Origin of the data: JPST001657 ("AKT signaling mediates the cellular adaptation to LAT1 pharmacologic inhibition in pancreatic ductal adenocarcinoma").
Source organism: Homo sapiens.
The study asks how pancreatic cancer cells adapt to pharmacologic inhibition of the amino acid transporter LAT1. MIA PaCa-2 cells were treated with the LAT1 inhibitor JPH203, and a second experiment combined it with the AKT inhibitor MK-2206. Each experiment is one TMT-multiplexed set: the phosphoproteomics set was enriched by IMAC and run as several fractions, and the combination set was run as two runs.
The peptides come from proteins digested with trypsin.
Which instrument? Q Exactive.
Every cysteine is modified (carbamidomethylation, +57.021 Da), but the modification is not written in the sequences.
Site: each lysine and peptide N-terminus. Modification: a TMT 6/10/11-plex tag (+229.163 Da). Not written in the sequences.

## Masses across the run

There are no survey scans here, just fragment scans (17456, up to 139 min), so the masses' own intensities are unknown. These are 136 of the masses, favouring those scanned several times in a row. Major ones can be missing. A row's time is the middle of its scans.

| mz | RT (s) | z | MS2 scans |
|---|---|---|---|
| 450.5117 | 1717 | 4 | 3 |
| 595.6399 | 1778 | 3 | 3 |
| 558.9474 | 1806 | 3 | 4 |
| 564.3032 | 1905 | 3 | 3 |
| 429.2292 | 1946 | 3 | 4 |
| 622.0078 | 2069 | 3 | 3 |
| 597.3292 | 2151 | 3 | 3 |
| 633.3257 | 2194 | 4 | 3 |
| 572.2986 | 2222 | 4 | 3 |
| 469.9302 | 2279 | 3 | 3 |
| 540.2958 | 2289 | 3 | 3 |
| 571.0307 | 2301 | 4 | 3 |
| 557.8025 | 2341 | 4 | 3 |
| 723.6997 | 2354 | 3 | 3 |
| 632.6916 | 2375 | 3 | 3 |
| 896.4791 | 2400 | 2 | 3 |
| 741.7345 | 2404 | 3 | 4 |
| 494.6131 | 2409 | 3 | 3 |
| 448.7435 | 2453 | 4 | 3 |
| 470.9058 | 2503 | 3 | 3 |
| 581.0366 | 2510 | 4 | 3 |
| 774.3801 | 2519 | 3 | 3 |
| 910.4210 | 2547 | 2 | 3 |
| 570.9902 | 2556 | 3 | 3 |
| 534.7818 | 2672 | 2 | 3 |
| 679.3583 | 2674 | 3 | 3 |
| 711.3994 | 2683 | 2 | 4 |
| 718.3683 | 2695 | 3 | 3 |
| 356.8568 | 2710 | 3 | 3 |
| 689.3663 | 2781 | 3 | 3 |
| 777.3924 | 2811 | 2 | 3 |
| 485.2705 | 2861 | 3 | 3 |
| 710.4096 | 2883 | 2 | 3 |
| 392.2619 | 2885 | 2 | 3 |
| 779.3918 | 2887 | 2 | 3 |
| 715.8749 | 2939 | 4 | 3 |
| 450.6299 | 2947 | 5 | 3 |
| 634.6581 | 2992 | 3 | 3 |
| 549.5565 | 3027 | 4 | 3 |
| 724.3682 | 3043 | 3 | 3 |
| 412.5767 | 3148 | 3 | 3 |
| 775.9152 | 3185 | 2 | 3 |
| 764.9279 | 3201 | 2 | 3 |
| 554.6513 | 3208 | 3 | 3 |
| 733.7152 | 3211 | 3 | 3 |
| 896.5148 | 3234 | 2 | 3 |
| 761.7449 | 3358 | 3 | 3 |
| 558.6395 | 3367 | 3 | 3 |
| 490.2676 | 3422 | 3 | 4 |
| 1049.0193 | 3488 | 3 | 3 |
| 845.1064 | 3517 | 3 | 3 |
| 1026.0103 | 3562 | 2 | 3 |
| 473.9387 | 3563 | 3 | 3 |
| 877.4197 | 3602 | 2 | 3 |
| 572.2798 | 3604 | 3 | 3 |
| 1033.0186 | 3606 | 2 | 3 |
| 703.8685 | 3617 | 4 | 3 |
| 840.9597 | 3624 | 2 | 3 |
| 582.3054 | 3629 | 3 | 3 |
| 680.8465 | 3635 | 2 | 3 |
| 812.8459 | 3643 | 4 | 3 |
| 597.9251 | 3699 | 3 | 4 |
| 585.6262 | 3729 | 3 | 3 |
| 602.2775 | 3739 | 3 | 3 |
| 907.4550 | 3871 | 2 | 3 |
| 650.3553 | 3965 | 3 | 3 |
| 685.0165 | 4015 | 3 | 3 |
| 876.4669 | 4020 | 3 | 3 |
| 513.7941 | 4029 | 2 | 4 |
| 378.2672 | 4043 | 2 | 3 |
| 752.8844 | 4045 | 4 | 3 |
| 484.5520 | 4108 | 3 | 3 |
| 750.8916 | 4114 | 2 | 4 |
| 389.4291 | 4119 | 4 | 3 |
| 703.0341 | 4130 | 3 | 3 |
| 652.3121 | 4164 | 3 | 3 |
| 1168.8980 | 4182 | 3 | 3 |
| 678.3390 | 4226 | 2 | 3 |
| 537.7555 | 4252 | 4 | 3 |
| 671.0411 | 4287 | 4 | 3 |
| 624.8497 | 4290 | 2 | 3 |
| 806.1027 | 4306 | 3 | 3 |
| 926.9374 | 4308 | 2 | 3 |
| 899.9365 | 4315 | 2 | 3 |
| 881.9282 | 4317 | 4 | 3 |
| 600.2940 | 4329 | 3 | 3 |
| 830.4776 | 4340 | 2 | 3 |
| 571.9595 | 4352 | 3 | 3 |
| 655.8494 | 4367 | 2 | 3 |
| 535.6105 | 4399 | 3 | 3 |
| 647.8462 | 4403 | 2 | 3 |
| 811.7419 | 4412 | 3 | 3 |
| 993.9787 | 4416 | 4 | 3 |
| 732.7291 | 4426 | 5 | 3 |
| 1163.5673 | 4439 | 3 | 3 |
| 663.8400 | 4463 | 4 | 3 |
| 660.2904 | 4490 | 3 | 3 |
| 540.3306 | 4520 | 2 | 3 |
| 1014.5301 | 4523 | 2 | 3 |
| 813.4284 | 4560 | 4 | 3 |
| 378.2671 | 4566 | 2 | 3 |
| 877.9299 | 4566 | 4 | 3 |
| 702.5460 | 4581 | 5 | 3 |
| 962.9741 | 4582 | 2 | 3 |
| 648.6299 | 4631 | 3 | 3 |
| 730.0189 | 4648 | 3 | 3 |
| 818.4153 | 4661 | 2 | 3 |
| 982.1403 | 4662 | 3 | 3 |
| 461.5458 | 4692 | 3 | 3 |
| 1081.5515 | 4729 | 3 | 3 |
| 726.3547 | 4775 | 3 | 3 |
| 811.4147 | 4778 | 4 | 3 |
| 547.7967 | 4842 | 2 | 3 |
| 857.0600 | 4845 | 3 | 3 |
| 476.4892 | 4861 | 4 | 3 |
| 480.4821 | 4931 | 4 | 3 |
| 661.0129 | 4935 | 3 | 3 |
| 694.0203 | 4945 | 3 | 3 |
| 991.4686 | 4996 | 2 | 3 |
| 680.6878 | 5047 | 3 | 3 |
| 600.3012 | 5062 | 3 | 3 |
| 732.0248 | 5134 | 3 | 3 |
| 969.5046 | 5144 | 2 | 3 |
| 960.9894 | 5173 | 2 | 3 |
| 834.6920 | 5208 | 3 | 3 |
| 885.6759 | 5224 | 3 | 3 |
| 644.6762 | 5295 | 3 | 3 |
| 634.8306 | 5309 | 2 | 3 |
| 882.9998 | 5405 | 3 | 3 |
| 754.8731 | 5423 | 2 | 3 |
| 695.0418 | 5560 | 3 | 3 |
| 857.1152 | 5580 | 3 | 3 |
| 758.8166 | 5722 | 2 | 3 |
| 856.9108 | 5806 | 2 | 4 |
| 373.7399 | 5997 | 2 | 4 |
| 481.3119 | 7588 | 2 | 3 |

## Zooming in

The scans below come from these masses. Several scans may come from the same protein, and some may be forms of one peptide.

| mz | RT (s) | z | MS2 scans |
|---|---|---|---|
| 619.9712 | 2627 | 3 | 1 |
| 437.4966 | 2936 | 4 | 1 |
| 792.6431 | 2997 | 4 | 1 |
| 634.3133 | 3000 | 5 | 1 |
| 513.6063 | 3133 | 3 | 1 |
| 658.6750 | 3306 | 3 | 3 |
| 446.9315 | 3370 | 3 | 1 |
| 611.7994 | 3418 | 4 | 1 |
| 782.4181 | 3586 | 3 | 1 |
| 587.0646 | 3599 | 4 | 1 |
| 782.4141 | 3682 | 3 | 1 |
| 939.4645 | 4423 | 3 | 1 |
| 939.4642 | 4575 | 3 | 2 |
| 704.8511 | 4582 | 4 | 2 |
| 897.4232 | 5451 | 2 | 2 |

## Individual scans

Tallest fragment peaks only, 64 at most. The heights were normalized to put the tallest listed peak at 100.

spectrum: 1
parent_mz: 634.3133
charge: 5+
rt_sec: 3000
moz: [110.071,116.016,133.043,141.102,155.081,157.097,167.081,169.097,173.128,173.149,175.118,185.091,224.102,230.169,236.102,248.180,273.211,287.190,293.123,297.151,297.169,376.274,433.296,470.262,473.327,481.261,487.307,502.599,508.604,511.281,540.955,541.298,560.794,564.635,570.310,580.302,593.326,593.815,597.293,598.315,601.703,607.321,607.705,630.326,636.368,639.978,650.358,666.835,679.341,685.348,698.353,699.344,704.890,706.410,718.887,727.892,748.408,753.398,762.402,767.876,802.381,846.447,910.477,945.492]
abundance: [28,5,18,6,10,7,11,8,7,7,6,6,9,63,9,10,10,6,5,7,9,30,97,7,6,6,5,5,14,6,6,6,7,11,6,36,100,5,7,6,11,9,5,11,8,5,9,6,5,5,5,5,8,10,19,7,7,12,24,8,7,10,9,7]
What each peak is: y1 +K at 376.27, y2 +G at 433.30, y3 +C at 593.33, y3^2 at 297.17, y4 +L at 706.41, b1 +G at 287.19, b3 +SH at 511.28, b10^2 at 699.34, b11^2 +H at 767.88, b14^3 +SPA at 597.29, b15^3 +Q at 639.98, b4-H3PO4 at 580.30, b7-H3PO4^2 at 481.26, b9-H3PO4^2 at 593.82, b10-H3PO4^2 at 650.36, b11-H3PO4^2 at 718.89, b12-H3PO4^2 at 762.40, b12-H2O^2 at 802.38, b14-H3PO4^2 at 846.45, b15-H3PO4^2 at 910.48, internal-PA-CO at 141.10, internal-GP at 155.08, internal-SP-CO at 157.10, internal-SP-H2O at 167.08, internal-PA at 169.10, internal-SP at 185.09, immonium H at 110.07, immonium C(cam) at 133.04, tag ion at 230.17
Likeliest peptide: GSHS(ph)PQRPQLHSPAQSEGPSSLCGK (0.98)

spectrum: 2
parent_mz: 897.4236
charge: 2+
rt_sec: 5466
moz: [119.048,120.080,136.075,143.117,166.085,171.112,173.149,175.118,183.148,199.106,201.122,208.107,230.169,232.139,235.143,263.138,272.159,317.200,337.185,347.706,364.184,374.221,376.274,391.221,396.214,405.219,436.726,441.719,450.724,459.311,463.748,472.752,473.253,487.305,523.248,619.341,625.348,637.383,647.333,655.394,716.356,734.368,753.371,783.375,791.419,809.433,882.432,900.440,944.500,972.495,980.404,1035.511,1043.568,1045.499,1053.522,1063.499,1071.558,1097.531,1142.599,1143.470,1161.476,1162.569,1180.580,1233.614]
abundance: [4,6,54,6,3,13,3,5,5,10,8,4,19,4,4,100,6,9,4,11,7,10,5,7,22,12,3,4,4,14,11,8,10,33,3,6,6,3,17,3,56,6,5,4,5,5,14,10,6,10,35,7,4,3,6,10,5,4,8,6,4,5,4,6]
What each peak is: y1 +F at 166.09, y2 +P at 263.14, y3 +T at 364.18, b1 +S at 317.20, b2 +G at 374.22, b3 +L at 487.31, b4 +C at 647.33, b8 at 1161.48, b5-H3PO4 at 716.36, b7-H3PO4 at 900.44, b7-H2O at 980.40, b8-H3PO4 at 1063.50, b8-H2O at 1143.47, b9-H3PO4 at 1162.57, b10-H3PO4 at 1233.61, a3 at 459.31, a4 at 619.34, internal-GL-CO at 143.12, internal-GL at 171.11, internal-TP at 199.11, internal-VT at 201.12, internal-AVT at 272.16, immonium F at 120.08, immonium Y at 136.08, tag ion at 230.17
Likeliest peptide: SGLCS(ph)PSYVAVTPF (0.95) / SGLCSPS(ph)YVAVTPF (0.05)
The doubt is over which residue is modified.

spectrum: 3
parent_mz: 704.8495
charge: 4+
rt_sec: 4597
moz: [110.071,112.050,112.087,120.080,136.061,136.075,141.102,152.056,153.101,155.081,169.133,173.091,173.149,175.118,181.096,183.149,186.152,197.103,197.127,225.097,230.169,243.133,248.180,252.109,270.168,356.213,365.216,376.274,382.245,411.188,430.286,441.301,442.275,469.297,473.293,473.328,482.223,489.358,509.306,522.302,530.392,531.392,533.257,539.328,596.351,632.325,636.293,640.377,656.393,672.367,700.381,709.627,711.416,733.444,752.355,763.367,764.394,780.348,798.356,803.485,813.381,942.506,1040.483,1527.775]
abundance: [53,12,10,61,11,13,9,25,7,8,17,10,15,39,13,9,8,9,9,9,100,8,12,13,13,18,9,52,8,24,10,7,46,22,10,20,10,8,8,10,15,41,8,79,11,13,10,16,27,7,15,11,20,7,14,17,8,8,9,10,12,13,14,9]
What each peak is: y1 +R at 175.12, y4 +PVA at 442.28, y5 +P at 539.33, y5^2 at 270.17, y6 +T at 640.38, y7 +A at 711.42, y7^2 at 356.21, b6 at 798.36, b8 +LE at 1040.48, y5-NH3 at 522.30, b3-H3PO4 at 469.30, b4-H2O at 636.29, b6-H3PO4 at 700.38, b6-H2O at 780.35, b8-H3PO4 at 942.51, internal-PPVA at 365.22, internal-PPSE at 411.19, internal-PPSEA at 482.22, immonium H at 110.07, immonium R-NH3 at 112.09, immonium F at 120.08, tag ion at 230.17
Likeliest peptide: GS(ph)ISSGLEFVSHNPPSEAATPPVAR (0.85)

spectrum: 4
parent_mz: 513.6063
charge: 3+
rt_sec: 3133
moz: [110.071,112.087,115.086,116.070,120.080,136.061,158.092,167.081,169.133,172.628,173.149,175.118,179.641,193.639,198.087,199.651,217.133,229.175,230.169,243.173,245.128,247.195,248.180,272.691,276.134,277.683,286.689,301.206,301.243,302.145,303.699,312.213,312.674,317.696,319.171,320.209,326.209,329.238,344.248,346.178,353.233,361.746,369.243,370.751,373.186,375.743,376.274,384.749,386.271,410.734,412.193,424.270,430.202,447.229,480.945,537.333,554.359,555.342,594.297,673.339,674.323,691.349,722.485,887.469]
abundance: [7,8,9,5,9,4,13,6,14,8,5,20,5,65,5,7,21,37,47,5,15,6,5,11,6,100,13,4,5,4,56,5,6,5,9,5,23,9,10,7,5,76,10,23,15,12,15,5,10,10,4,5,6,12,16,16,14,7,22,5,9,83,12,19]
What each peak is: y1 +R at 175.12, y3 +SG at 319.17, y4 +Q at 447.23, y5 +F at 594.30, y6 +P at 691.35, y6^2 at 346.18, y8 +PV at 887.47, b1 +R at 386.27, b1^2 at 193.64, b2^2 +V at 243.17, y1-NH3 at 158.09, y3-NH3 at 302.15, y4-NH3 at 430.20, y6-H2O at 673.34, y6-NH3 at 674.32, b3-H3PO4 at 554.36, b3-H3PO4^2 at 277.68, b4-H3PO4^2 at 326.21, b5-H3PO4^2 at 375.74, b6-H3PO4^2 at 424.27, precursor-H3PO4^3 at 480.95, internal-PF-CO at 217.13, internal-PF at 245.13, internal-FQ at 276.13, internal-PFQ at 373.19, immonium R-NH3 at 112.09, immonium F at 120.08, tag ion at 230.17
Likeliest peptide: RVS(ph)PVPFQSGR (0.99)

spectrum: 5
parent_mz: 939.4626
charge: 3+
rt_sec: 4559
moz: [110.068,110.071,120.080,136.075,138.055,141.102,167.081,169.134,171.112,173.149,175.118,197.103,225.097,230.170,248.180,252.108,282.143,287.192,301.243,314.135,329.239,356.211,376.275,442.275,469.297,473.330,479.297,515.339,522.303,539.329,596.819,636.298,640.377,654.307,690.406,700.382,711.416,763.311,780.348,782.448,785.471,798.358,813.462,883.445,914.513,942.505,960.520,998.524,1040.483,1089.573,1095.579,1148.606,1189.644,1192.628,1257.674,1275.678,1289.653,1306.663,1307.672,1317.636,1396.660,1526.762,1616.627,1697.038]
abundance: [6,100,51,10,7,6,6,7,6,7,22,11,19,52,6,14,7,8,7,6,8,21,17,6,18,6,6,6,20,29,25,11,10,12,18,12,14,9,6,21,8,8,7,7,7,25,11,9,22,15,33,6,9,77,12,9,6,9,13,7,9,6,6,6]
The same neutral mass as scan 3, in a different charge state. Shared peaks include scan 3's b6, b8, y1, y4, y5, y6, y7 and y7^2.
What each peak is: y1 +R at 175.12, y4 +PVA at 442.28, y5 +P at 539.33, y6 +T at 640.38, y7 +A at 711.42, y7^2 at 356.21, y8 +A at 782.45, y10 +SE at 998.52, y11 +P at 1095.58, y12 +P at 1192.63, y12^2 at 596.82, y13 +N at 1306.66, b1 +G at 287.19, b4 +S(ph)IS at 654.31, b6 +SG at 798.36, b8 +LE at 1040.48, y5-NH3 at 522.30, y13-NH3 at 1289.65, b3-H3PO4 at 469.30, b4-H2O at 636.30, b6-H3PO4 at 700.38, b6-H2O at 780.35, b7-H3PO4 at 813.46, b8-H3PO4 at 942.51, b9-H3PO4 at 1089.57, b11-H3PO4 at 1275.68, b13-H3PO4 at 1526.76, internal-GL at 171.11, internal-SH-CO at 197.10, internal-SH at 225.10, internal-HN at 252.11, internal-PPS at 282.14, internal-PSE at 314.14, immonium H at 110.07, immonium F at 120.08, tag ion at 230.17, y13+i at 1307.67
Likeliest peptide: GS(ph)ISSGLEFVSHNPPSEAATPPVAR (0.95)

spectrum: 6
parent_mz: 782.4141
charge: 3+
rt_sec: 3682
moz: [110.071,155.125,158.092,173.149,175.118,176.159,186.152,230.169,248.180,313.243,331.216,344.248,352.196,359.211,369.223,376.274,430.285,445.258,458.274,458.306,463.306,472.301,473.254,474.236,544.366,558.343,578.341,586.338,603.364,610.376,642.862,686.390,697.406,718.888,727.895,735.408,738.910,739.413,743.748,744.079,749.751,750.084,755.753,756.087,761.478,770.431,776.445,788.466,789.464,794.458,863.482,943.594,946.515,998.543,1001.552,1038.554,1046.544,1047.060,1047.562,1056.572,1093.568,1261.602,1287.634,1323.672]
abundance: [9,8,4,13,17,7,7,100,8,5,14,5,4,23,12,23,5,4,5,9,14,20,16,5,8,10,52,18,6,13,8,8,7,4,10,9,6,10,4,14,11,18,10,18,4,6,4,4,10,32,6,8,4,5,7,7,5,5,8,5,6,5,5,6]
What each peak is: y1 +K at 376.27, y2 +S at 463.31, y3 +F at 610.38, y4 +S at 697.41, y5 +P at 794.46, b1 +E at 359.21, b2 +N at 473.25, b3 +I at 586.34, b4 +K at 943.59, b4^2 at 472.30, y5-H2O at 776.45, y6-H3PO4 at 863.48, y8-H3PO4 at 1093.57, a1 at 331.22, a2 at 445.26, a3 at 558.34, precursor-H3PO4^3 at 749.75, tag ion at 230.17, precursor-H3PO4^3+i at 750.08
Likeliest peptide: ENIKPNETS(ph)PSFSK (0.95)

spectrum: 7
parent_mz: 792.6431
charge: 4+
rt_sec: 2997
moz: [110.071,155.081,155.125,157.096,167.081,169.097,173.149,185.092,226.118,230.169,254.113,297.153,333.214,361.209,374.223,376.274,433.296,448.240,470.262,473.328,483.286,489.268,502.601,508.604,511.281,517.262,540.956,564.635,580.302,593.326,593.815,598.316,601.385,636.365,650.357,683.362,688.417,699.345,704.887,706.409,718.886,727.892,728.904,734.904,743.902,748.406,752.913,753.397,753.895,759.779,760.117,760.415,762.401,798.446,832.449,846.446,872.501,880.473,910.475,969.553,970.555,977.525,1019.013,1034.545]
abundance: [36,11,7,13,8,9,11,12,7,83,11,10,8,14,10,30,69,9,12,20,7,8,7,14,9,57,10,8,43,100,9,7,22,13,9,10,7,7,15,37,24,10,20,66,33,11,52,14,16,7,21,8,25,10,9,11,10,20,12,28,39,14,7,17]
Same neutral mass as scan 1, in a different charge state and at about the same time. Recurring here: scan 1's b3, b10^2, y1, y2, y3 and y4.
What each peak is: y1 +K at 376.27, y2 +G at 433.30, y3 +C at 593.33, y4 +L at 706.41, y6 +SS at 880.47, y7 +P at 977.53, y7^2 at 489.27, y8 +G at 1034.55, b2 +GS at 374.22, b3 +H at 511.28, b10^2 at 699.35, b4-H3PO4 at 580.30, b9-H3PO4^2 at 593.82, b10-H3PO4^2 at 650.36, b11-H3PO4^2 at 718.89, b12-H3PO4^2 at 762.40, b14-H3PO4^2 at 846.45, b15-H3PO4^2 at 910.48, a3 at 483.29, internal-PAQ at 297.15, immonium H at 110.07, tag ion at 230.17
Likeliest peptide: GSHS(ph)PQRPQLHSPAQSEGPSSLCGK (0.99)

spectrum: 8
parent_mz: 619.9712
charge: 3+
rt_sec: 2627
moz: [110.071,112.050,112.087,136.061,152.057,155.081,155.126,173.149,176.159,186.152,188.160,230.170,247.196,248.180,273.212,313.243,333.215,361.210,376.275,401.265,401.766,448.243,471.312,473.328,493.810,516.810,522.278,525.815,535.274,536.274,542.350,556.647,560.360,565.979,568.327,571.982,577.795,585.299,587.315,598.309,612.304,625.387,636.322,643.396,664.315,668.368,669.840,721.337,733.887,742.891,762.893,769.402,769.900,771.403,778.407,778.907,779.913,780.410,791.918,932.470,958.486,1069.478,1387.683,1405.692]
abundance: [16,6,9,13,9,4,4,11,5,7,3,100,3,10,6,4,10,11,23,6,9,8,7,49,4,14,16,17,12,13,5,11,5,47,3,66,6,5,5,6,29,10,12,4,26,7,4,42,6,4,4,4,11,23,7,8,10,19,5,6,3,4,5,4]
What each peak is: y1 +K at 376.28, y2 +P at 473.33, b1 +M at 361.21, b2 +S at 448.24, b3 +S at 535.27, b4 +E at 664.32, b5 +G at 721.34, b8^2 +PPR at 536.27, y3-H3PO4 at 542.35, a1 at 333.22, a4 at 636.32, precursor-H3PO4^3 at 587.32, immonium R-NH3 at 112.09, tag ion at 230.17
Likeliest peptide: MSSEGPPRM(ox)S(ph)PK (0.99)

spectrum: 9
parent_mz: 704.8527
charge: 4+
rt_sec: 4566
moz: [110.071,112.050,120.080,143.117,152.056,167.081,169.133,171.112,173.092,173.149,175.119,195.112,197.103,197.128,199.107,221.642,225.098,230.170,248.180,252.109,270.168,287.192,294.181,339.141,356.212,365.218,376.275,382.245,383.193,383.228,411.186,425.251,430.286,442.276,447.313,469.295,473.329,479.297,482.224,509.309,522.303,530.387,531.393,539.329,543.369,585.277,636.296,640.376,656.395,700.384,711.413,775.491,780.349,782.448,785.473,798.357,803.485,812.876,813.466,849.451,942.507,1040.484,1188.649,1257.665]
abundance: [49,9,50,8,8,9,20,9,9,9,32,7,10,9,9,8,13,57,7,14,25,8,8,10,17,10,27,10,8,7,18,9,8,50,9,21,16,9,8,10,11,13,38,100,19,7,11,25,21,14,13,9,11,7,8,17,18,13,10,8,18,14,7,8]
The same precursor as scan 3. Shared peaks include that scan's b8, y1, y4, y5, y5^2, y6, y7 and y7^2.
What each peak is: y1 +R at 175.12, y4 +PVA at 442.28, y4^2 at 221.64, y5 +P at 539.33, y5^2 at 270.17, y6 +T at 640.38, y7 +A at 711.41, y7^2 at 356.21, y8 +A at 782.45, b1 +G at 287.19, b6 at 798.36, b8 +LE at 1040.48, b13^2 at 812.88, y4-NH3 at 425.25, y5-NH3 at 522.30, b3-H3PO4 at 469.30, b4-H2O at 636.30, b6-H3PO4 at 700.38, b6-H2O at 780.35, b7-H3PO4 at 813.47, b8-H3PO4 at 942.51, b10-H3PO4 at 1188.65, internal-GL-CO at 143.12, internal-PV-CO at 169.13, internal-GL at 171.11, internal-AT at 173.09, internal-PP at 195.11, internal-SH-CO at 197.10, internal-PV at 197.13, internal-TP at 199.11, internal-SH at 225.10, internal-HN at 252.11, internal-PPV at 294.18, internal-SHN at 339.14, internal-PPVA at 365.22, internal-PPSE at 411.19, internal-PPSEA at 482.22, immonium H at 110.07, immonium F at 120.08, tag ion at 230.17
Likeliest peptide: GS(ph)ISSGLEFVSHNPPSEAATPPVAR (0.95)

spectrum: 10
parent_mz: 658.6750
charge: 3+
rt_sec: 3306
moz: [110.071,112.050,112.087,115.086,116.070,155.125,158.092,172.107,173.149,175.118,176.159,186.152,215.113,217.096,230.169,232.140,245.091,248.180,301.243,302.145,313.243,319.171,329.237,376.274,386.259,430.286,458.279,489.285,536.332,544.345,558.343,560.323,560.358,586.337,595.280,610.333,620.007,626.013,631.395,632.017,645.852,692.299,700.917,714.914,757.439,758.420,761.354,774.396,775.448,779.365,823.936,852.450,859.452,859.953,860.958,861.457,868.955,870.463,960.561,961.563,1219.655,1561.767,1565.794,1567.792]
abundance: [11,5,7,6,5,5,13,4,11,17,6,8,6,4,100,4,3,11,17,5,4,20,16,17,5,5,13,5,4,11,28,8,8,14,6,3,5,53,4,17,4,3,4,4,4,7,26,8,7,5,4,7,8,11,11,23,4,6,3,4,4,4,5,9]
What each peak is: y1 +R at 175.12, y2 +G at 232.14, y3 +S at 319.17, y5 +FE at 595.28, b1 +V at 329.24, b2 +E at 458.28, b3 +Q at 586.34, b5 +AT at 758.42, b6^2 +K at 558.34, y1-NH3 at 158.09, y2-NH3 at 215.11, y3-NH3 at 302.15, y7-H3PO4 at 761.35, y9-H3PO4 at 1219.66, y9-H3PO4^2 at 610.33, y10-H3PO4^2 at 645.85, y12-H3PO4^2 at 774.40, b9-H3PO4^2 at 714.91, a1 at 301.24, a2 at 430.29, precursor-H3PO4^3 at 626.01, immonium R-NH3 at 112.09, tag ion at 230.17
Likeliest peptide: VEQATKPS(ph)FESGR (0.98)

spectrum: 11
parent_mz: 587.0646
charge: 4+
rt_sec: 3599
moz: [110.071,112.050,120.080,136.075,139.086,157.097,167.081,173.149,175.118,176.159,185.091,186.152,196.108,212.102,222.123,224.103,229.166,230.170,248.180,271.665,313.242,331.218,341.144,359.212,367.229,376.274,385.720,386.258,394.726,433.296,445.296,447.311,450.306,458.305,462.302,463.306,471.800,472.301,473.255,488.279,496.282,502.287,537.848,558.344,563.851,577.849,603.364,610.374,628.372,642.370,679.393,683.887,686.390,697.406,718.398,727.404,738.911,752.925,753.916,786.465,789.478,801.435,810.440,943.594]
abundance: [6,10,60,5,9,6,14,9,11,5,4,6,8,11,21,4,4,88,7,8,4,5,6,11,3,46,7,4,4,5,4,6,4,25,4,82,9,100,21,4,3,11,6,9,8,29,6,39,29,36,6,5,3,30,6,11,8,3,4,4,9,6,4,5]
Same neutral mass as scan 6, at another charge. A modification may sit on another residue here, which would move the fragments between the two sites. Shared peaks include that scan's b1, b2, b4, b4^2, y1, y2, y3 and y4.
What each peak is: y1 +K at 376.27, y2 +S at 463.31, y3 +F at 610.37, y4 +S at 697.41, b1 +E at 359.21, b2 +N at 473.26, b4 +IK at 943.59, b4^2 at 472.30, b6^2 +PN at 577.85, b7^2 +E at 642.37, y2-H2O at 445.30, y4-H2O at 679.39, b8-H3PO4^2 at 683.89, b9-H3PO4^2 at 727.40, a1 at 331.22, a3 at 558.34, internal-SP-CO at 157.10, internal-SP-H2O at 167.08, internal-SP at 185.09, internal-PN at 212.10, internal-PNE at 341.14, immonium F at 120.08, tag ion at 230.17
Likeliest peptide: ENIKPNET(ph)SPSFSK (0.60) / ENIKPNETS(ph)PSFSK (0.40)
The doubt is over which residue is modified.

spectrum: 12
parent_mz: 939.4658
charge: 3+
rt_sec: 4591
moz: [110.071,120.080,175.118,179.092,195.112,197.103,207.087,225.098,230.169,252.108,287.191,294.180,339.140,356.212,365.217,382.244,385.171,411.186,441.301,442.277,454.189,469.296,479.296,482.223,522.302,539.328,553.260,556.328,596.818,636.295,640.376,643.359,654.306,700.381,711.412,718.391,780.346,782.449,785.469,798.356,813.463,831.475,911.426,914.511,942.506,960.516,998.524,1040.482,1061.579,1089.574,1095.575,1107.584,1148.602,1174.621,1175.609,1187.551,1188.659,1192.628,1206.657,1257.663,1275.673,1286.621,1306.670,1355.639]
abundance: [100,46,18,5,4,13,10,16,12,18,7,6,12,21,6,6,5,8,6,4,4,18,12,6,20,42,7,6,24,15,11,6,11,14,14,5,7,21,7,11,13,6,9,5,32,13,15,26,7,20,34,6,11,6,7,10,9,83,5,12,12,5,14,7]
The same neutral mass as scan 9, in a different charge state and at about the same time. The peaks in common include scan 9's b8, y1, y4, y5, y6, y7, y7^2 and y8.
What each peak is: y1 +R at 175.12, y4 +PVA at 442.28, y5 +P at 539.33, y6 +T at 640.38, y7 +A at 711.41, y7^2 at 356.21, y8 +A at 782.45, y10 +SE at 998.52, y11 +P at 1095.58, y12 +P at 1192.63, y12^2 at 596.82, y13 +N at 1306.67, b1 +G at 287.19, b2 +S(ph) at 454.19, b4 +IS at 654.31, b6 +SG at 798.36, b8 +LE at 1040.48, b9 +F at 1187.55, b10 +V at 1286.62, y5-NH3 at 522.30, y12-H2O at 1174.62, y12-NH3 at 1175.61, b3-H3PO4 at 469.30, b4-H3PO4 at 556.33, b4-H2O at 636.30, b5-H3PO4 at 643.36, b6-H3PO4 at 700.38, b6-H2O at 780.35, b7-H3PO4 at 813.46, b8-H3PO4 at 942.51, b9-H3PO4 at 1089.57, b11-H3PO4 at 1275.67, b11-H2O at 1355.64, internal-PP at 195.11, internal-SH-CO at 197.10, internal-SH-H2O at 207.09, internal-SH at 225.10, internal-HN at 252.11, internal-PPV at 294.18, internal-SHN at 339.14, internal-PPVA at 365.22, internal-PSEA at 385.17, internal-PPSE at 411.19, internal-PPSEA at 482.22, internal-PPSEAA at 553.26, immonium H at 110.07, immonium F at 120.08, tag ion at 230.17
Likeliest peptide: GS(ph)ISSGLEFVSHNPPSEAATPPVAR (0.99)

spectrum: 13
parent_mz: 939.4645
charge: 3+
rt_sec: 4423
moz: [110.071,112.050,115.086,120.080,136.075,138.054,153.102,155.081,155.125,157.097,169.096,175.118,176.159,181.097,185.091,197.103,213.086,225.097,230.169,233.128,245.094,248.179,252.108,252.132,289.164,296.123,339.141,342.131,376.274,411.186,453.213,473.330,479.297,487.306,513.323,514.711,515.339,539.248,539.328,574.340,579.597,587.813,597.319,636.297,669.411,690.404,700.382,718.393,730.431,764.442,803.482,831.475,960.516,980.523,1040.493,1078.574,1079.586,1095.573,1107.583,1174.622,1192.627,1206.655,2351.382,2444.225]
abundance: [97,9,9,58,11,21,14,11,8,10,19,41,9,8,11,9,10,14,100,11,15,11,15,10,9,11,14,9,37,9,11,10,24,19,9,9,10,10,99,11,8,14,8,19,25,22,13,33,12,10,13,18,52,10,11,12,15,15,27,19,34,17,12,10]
What each peak is: y1 +R at 175.12, y5 at 539.33, b3 +GSI at 487.31, b4 +S at 574.34, b6 +SG at 718.39, b7 +L at 831.48, b8 +E at 960.52, b9 +F at 1107.58, b10 +V at 1206.66, y8-H3PO4 at 764.44, y12-H3PO4 at 1174.62, y12-H3PO4^2 at 587.81, b6-H2O at 700.38, a7 at 803.48, a9 at 1079.59, internal-PS-CO at 157.10, internal-PS at 185.09, internal-SH-CO at 197.10, internal-SH at 225.10, internal-HN at 252.11, internal-SHN at 339.14, internal-PPSE at 411.19, immonium H at 110.07, immonium F at 120.08, tag ion at 230.17
Likeliest peptide: GSISSGLEFVSHNPPSEAAT(ph)PPVAR (0.90) / GSISSGLEFVS(ph)HNPPSEAATPPVAR (0.05)
The doubt is over which residue is modified.

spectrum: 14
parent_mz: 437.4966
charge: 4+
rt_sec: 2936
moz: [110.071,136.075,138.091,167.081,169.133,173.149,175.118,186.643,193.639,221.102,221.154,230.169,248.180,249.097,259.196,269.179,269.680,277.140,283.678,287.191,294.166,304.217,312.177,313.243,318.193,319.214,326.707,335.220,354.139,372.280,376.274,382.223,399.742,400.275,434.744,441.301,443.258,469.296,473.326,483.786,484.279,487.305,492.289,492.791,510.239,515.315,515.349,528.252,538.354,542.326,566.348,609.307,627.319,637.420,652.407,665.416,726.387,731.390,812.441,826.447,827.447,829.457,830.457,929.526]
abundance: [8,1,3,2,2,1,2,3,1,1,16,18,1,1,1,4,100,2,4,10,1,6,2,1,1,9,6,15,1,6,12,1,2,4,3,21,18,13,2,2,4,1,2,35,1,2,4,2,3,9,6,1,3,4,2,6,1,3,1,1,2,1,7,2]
What each peak is: y1 +K at 376.27, y3^2 +HR at 335.22, y4^2 +E at 399.74, y5^2 +S at 443.26, y6^2 +V at 492.79, y7^2 +V at 542.33, b1 +G at 287.19, b2 +I at 400.28, y2-NH3 at 515.35, y3-NH3 at 652.41, y3-NH3^2 at 326.71, y5-NH3^2 at 434.74, y6-H2O^2 at 483.79, y6-NH3^2 at 484.28, b3-H3PO4 at 469.30, b4-H3PO4 at 566.35, b5-H3PO4 at 665.42, a1 at 259.20, a2 at 372.28, internal-HR at 294.17, internal-SEH at 354.14, internal-SEHR at 510.24, immonium H at 110.07, tag ion at 230.17
Likeliest peptide: GIS(ph)PVVSEHRK (0.99)

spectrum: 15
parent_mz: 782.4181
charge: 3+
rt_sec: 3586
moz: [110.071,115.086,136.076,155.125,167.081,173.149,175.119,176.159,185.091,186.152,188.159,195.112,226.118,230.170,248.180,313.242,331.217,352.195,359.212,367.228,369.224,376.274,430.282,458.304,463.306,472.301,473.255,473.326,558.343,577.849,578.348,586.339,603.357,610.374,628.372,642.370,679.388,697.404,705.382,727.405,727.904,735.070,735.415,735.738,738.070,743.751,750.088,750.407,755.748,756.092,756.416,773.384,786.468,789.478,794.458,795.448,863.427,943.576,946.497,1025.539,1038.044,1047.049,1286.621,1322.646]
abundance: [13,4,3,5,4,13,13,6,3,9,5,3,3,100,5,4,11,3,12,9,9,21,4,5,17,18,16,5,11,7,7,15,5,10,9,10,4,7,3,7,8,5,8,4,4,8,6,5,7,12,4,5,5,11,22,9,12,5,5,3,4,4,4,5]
The same precursor as scan 6, but 2 min earlier. The peaks in common include that scan's b2, b3, b4^2, y1, y2, y3, y4 and y5.
What each peak is: y1 +K at 376.27, y2 +S at 463.31, y3 +F at 610.37, y4 +S at 697.40, y5 +P at 794.46, b1 +E at 359.21, b2 +N at 473.26, b3 +I at 586.34, b4^2 +K at 472.30, b6^2 +PN at 577.85, b7^2 +E at 642.37, b9-H3PO4^2 at 727.41, a1 at 331.22, a3 at 558.34, tag ion at 230.17, b6^2+i at 578.35, b9-H3PO4^2+i at 727.90
Likeliest peptide: ENIKPNETS(ph)PSFSK (0.80) / ENIKPNET(ph)SPSFSK (0.15)
The doubt is over which residue is modified.

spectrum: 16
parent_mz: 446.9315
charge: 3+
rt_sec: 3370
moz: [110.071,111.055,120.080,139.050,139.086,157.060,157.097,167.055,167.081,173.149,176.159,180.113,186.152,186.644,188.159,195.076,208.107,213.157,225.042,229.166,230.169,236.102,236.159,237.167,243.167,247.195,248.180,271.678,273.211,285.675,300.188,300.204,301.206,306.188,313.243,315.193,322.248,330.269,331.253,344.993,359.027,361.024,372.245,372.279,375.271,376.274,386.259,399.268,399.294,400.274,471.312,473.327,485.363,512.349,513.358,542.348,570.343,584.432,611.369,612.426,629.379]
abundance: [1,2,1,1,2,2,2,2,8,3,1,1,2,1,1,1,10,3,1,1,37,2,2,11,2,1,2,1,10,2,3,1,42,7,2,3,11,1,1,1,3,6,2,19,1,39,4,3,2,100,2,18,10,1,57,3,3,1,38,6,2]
What each peak is: y1 +K at 376.27, y2 +P at 473.33, y2^2 at 237.17, b1 +A at 301.21, b2 +V at 400.27, b3 +I at 513.36, b4 +V at 612.43, y3-H3PO4 at 542.35, y3-H3PO4^2 at 271.68, y4-H3PO4 at 629.38, y4-H3PO4^2 at 315.19, a1 at 273.21, a2 at 372.28, a3 at 485.36, a4 at 584.43, internal-IVS at 300.19, tag ion at 230.17
Likeliest peptide: AVIVSS(ph)PK (0.90) / AVIVS(ph)SPK (0.05)
The doubt is over which residue is modified.

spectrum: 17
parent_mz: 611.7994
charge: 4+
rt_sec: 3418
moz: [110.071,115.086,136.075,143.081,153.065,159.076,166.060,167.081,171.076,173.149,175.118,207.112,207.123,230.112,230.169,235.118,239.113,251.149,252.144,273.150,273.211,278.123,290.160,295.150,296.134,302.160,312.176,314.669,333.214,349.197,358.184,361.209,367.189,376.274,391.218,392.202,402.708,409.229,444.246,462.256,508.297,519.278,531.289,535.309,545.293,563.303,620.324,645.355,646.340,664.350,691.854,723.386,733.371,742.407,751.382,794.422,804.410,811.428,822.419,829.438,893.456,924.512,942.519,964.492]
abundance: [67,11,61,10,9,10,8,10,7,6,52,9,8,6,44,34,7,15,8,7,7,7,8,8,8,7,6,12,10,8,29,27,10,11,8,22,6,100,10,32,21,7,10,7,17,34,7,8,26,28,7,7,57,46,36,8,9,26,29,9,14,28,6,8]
What each peak is: y1 +R at 175.12, y2 +H at 312.18, y3 +P at 409.23, y4 +V at 508.30, y5 +H at 645.36, y6 +P at 742.41, b1 +M at 361.21, b2 +T at 462.26, b3 +T at 563.30, b4 +T at 664.35, b5 +S at 751.38, b6 +A at 822.42, b7 +A at 893.46, b8 +A at 964.49, y2-NH3 at 295.15, y3-H2O at 391.22, y3-NH3 at 392.20, y5-NH3^2 at 314.67, y7-H3PO4 at 811.43, y8-H3PO4 at 924.51, y9-H3PO4^2 at 531.29, y12-H3PO4^2 at 691.85, b2-H2O at 444.25, b3-H2O at 545.29, b4-H2O at 646.34, b5-H2O at 733.37, b6-H2O at 804.41, a1 at 333.21, a3 at 535.31, a5 at 723.39, a6 at 794.42, internal-AA-CO at 115.09, internal-AA at 143.08, internal-SA at 159.08, internal-PH-CO at 207.12, internal-SAA at 230.11, internal-PH at 235.12, internal-TH at 239.11, internal-HL at 251.15, internal-GTH-H2O at 278.12, internal-GTH at 296.13, immonium H at 110.07, immonium Y at 136.08, tag ion at 230.17
Likeliest peptide: MTTTSAAAYGTHLS(ph)PHVPHR (0.95)

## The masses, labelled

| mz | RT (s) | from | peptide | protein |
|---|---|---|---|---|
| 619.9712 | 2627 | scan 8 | MSSEGPPRM(ox)S(ph)PK | ATXN2 |
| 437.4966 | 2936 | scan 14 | GIS(ph)PVVSEHRK | ATXN2 |
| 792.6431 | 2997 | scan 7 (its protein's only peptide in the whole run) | GSHS(ph)PQRPQLHSPAQSEGPSSLCGK | ZBTB48 (rests on one peptide) |
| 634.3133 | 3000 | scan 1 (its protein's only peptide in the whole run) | GSHS(ph)PQRPQLHSPAQSEGPSSLCGK | ZBTB48 (rests on one peptide) |
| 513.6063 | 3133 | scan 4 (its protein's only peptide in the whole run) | RVS(ph)PVPFQSGR | MAP3K1 (rests on one peptide) |
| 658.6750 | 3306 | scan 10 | VEQATKPS(ph)FESGR | RBMX |
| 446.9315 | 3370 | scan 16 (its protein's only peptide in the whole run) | AVIVSS(ph)PK (site uncertain) | ZNF638 (rests on one peptide) |
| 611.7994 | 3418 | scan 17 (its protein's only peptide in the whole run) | MTTTSAAAYGTHLS(ph)PHVPHR | ITGB4 (rests on one peptide) |
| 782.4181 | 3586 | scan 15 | ENIKPNETS(ph)PSFSK (site uncertain) | ATXN2 |
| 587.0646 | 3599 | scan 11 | ENIKPNET(ph)SPSFSK (site uncertain) | ATXN2 |
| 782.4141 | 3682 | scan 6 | ENIKPNETS(ph)PSFSK | ATXN2 |
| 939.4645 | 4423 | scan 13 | GSISSGLEFVSHNPPSEAAT(ph)PPVAR (site uncertain) | ATXN2 |
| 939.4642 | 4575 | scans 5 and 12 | GS(ph)ISSGLEFVSHNPPSEAATPPVAR | ATXN2 |
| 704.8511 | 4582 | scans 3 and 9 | GS(ph)ISSGLEFVSHNPPSEAATPPVAR | ATXN2 |
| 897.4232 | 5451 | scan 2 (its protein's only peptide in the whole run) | SGLCS(ph)PSYVAVTPF (site uncertain) | MYC (rests on one peptide) |

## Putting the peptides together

- Scans 3, 5, 6, 8, 9, 11, 12, 13, 14 and 15: 4 peptides of Ataxin-2 (ATXN2, Q99700). These scans cover residues 615-626, 641-665, 764-777 and 782-792 of its 1313 residues.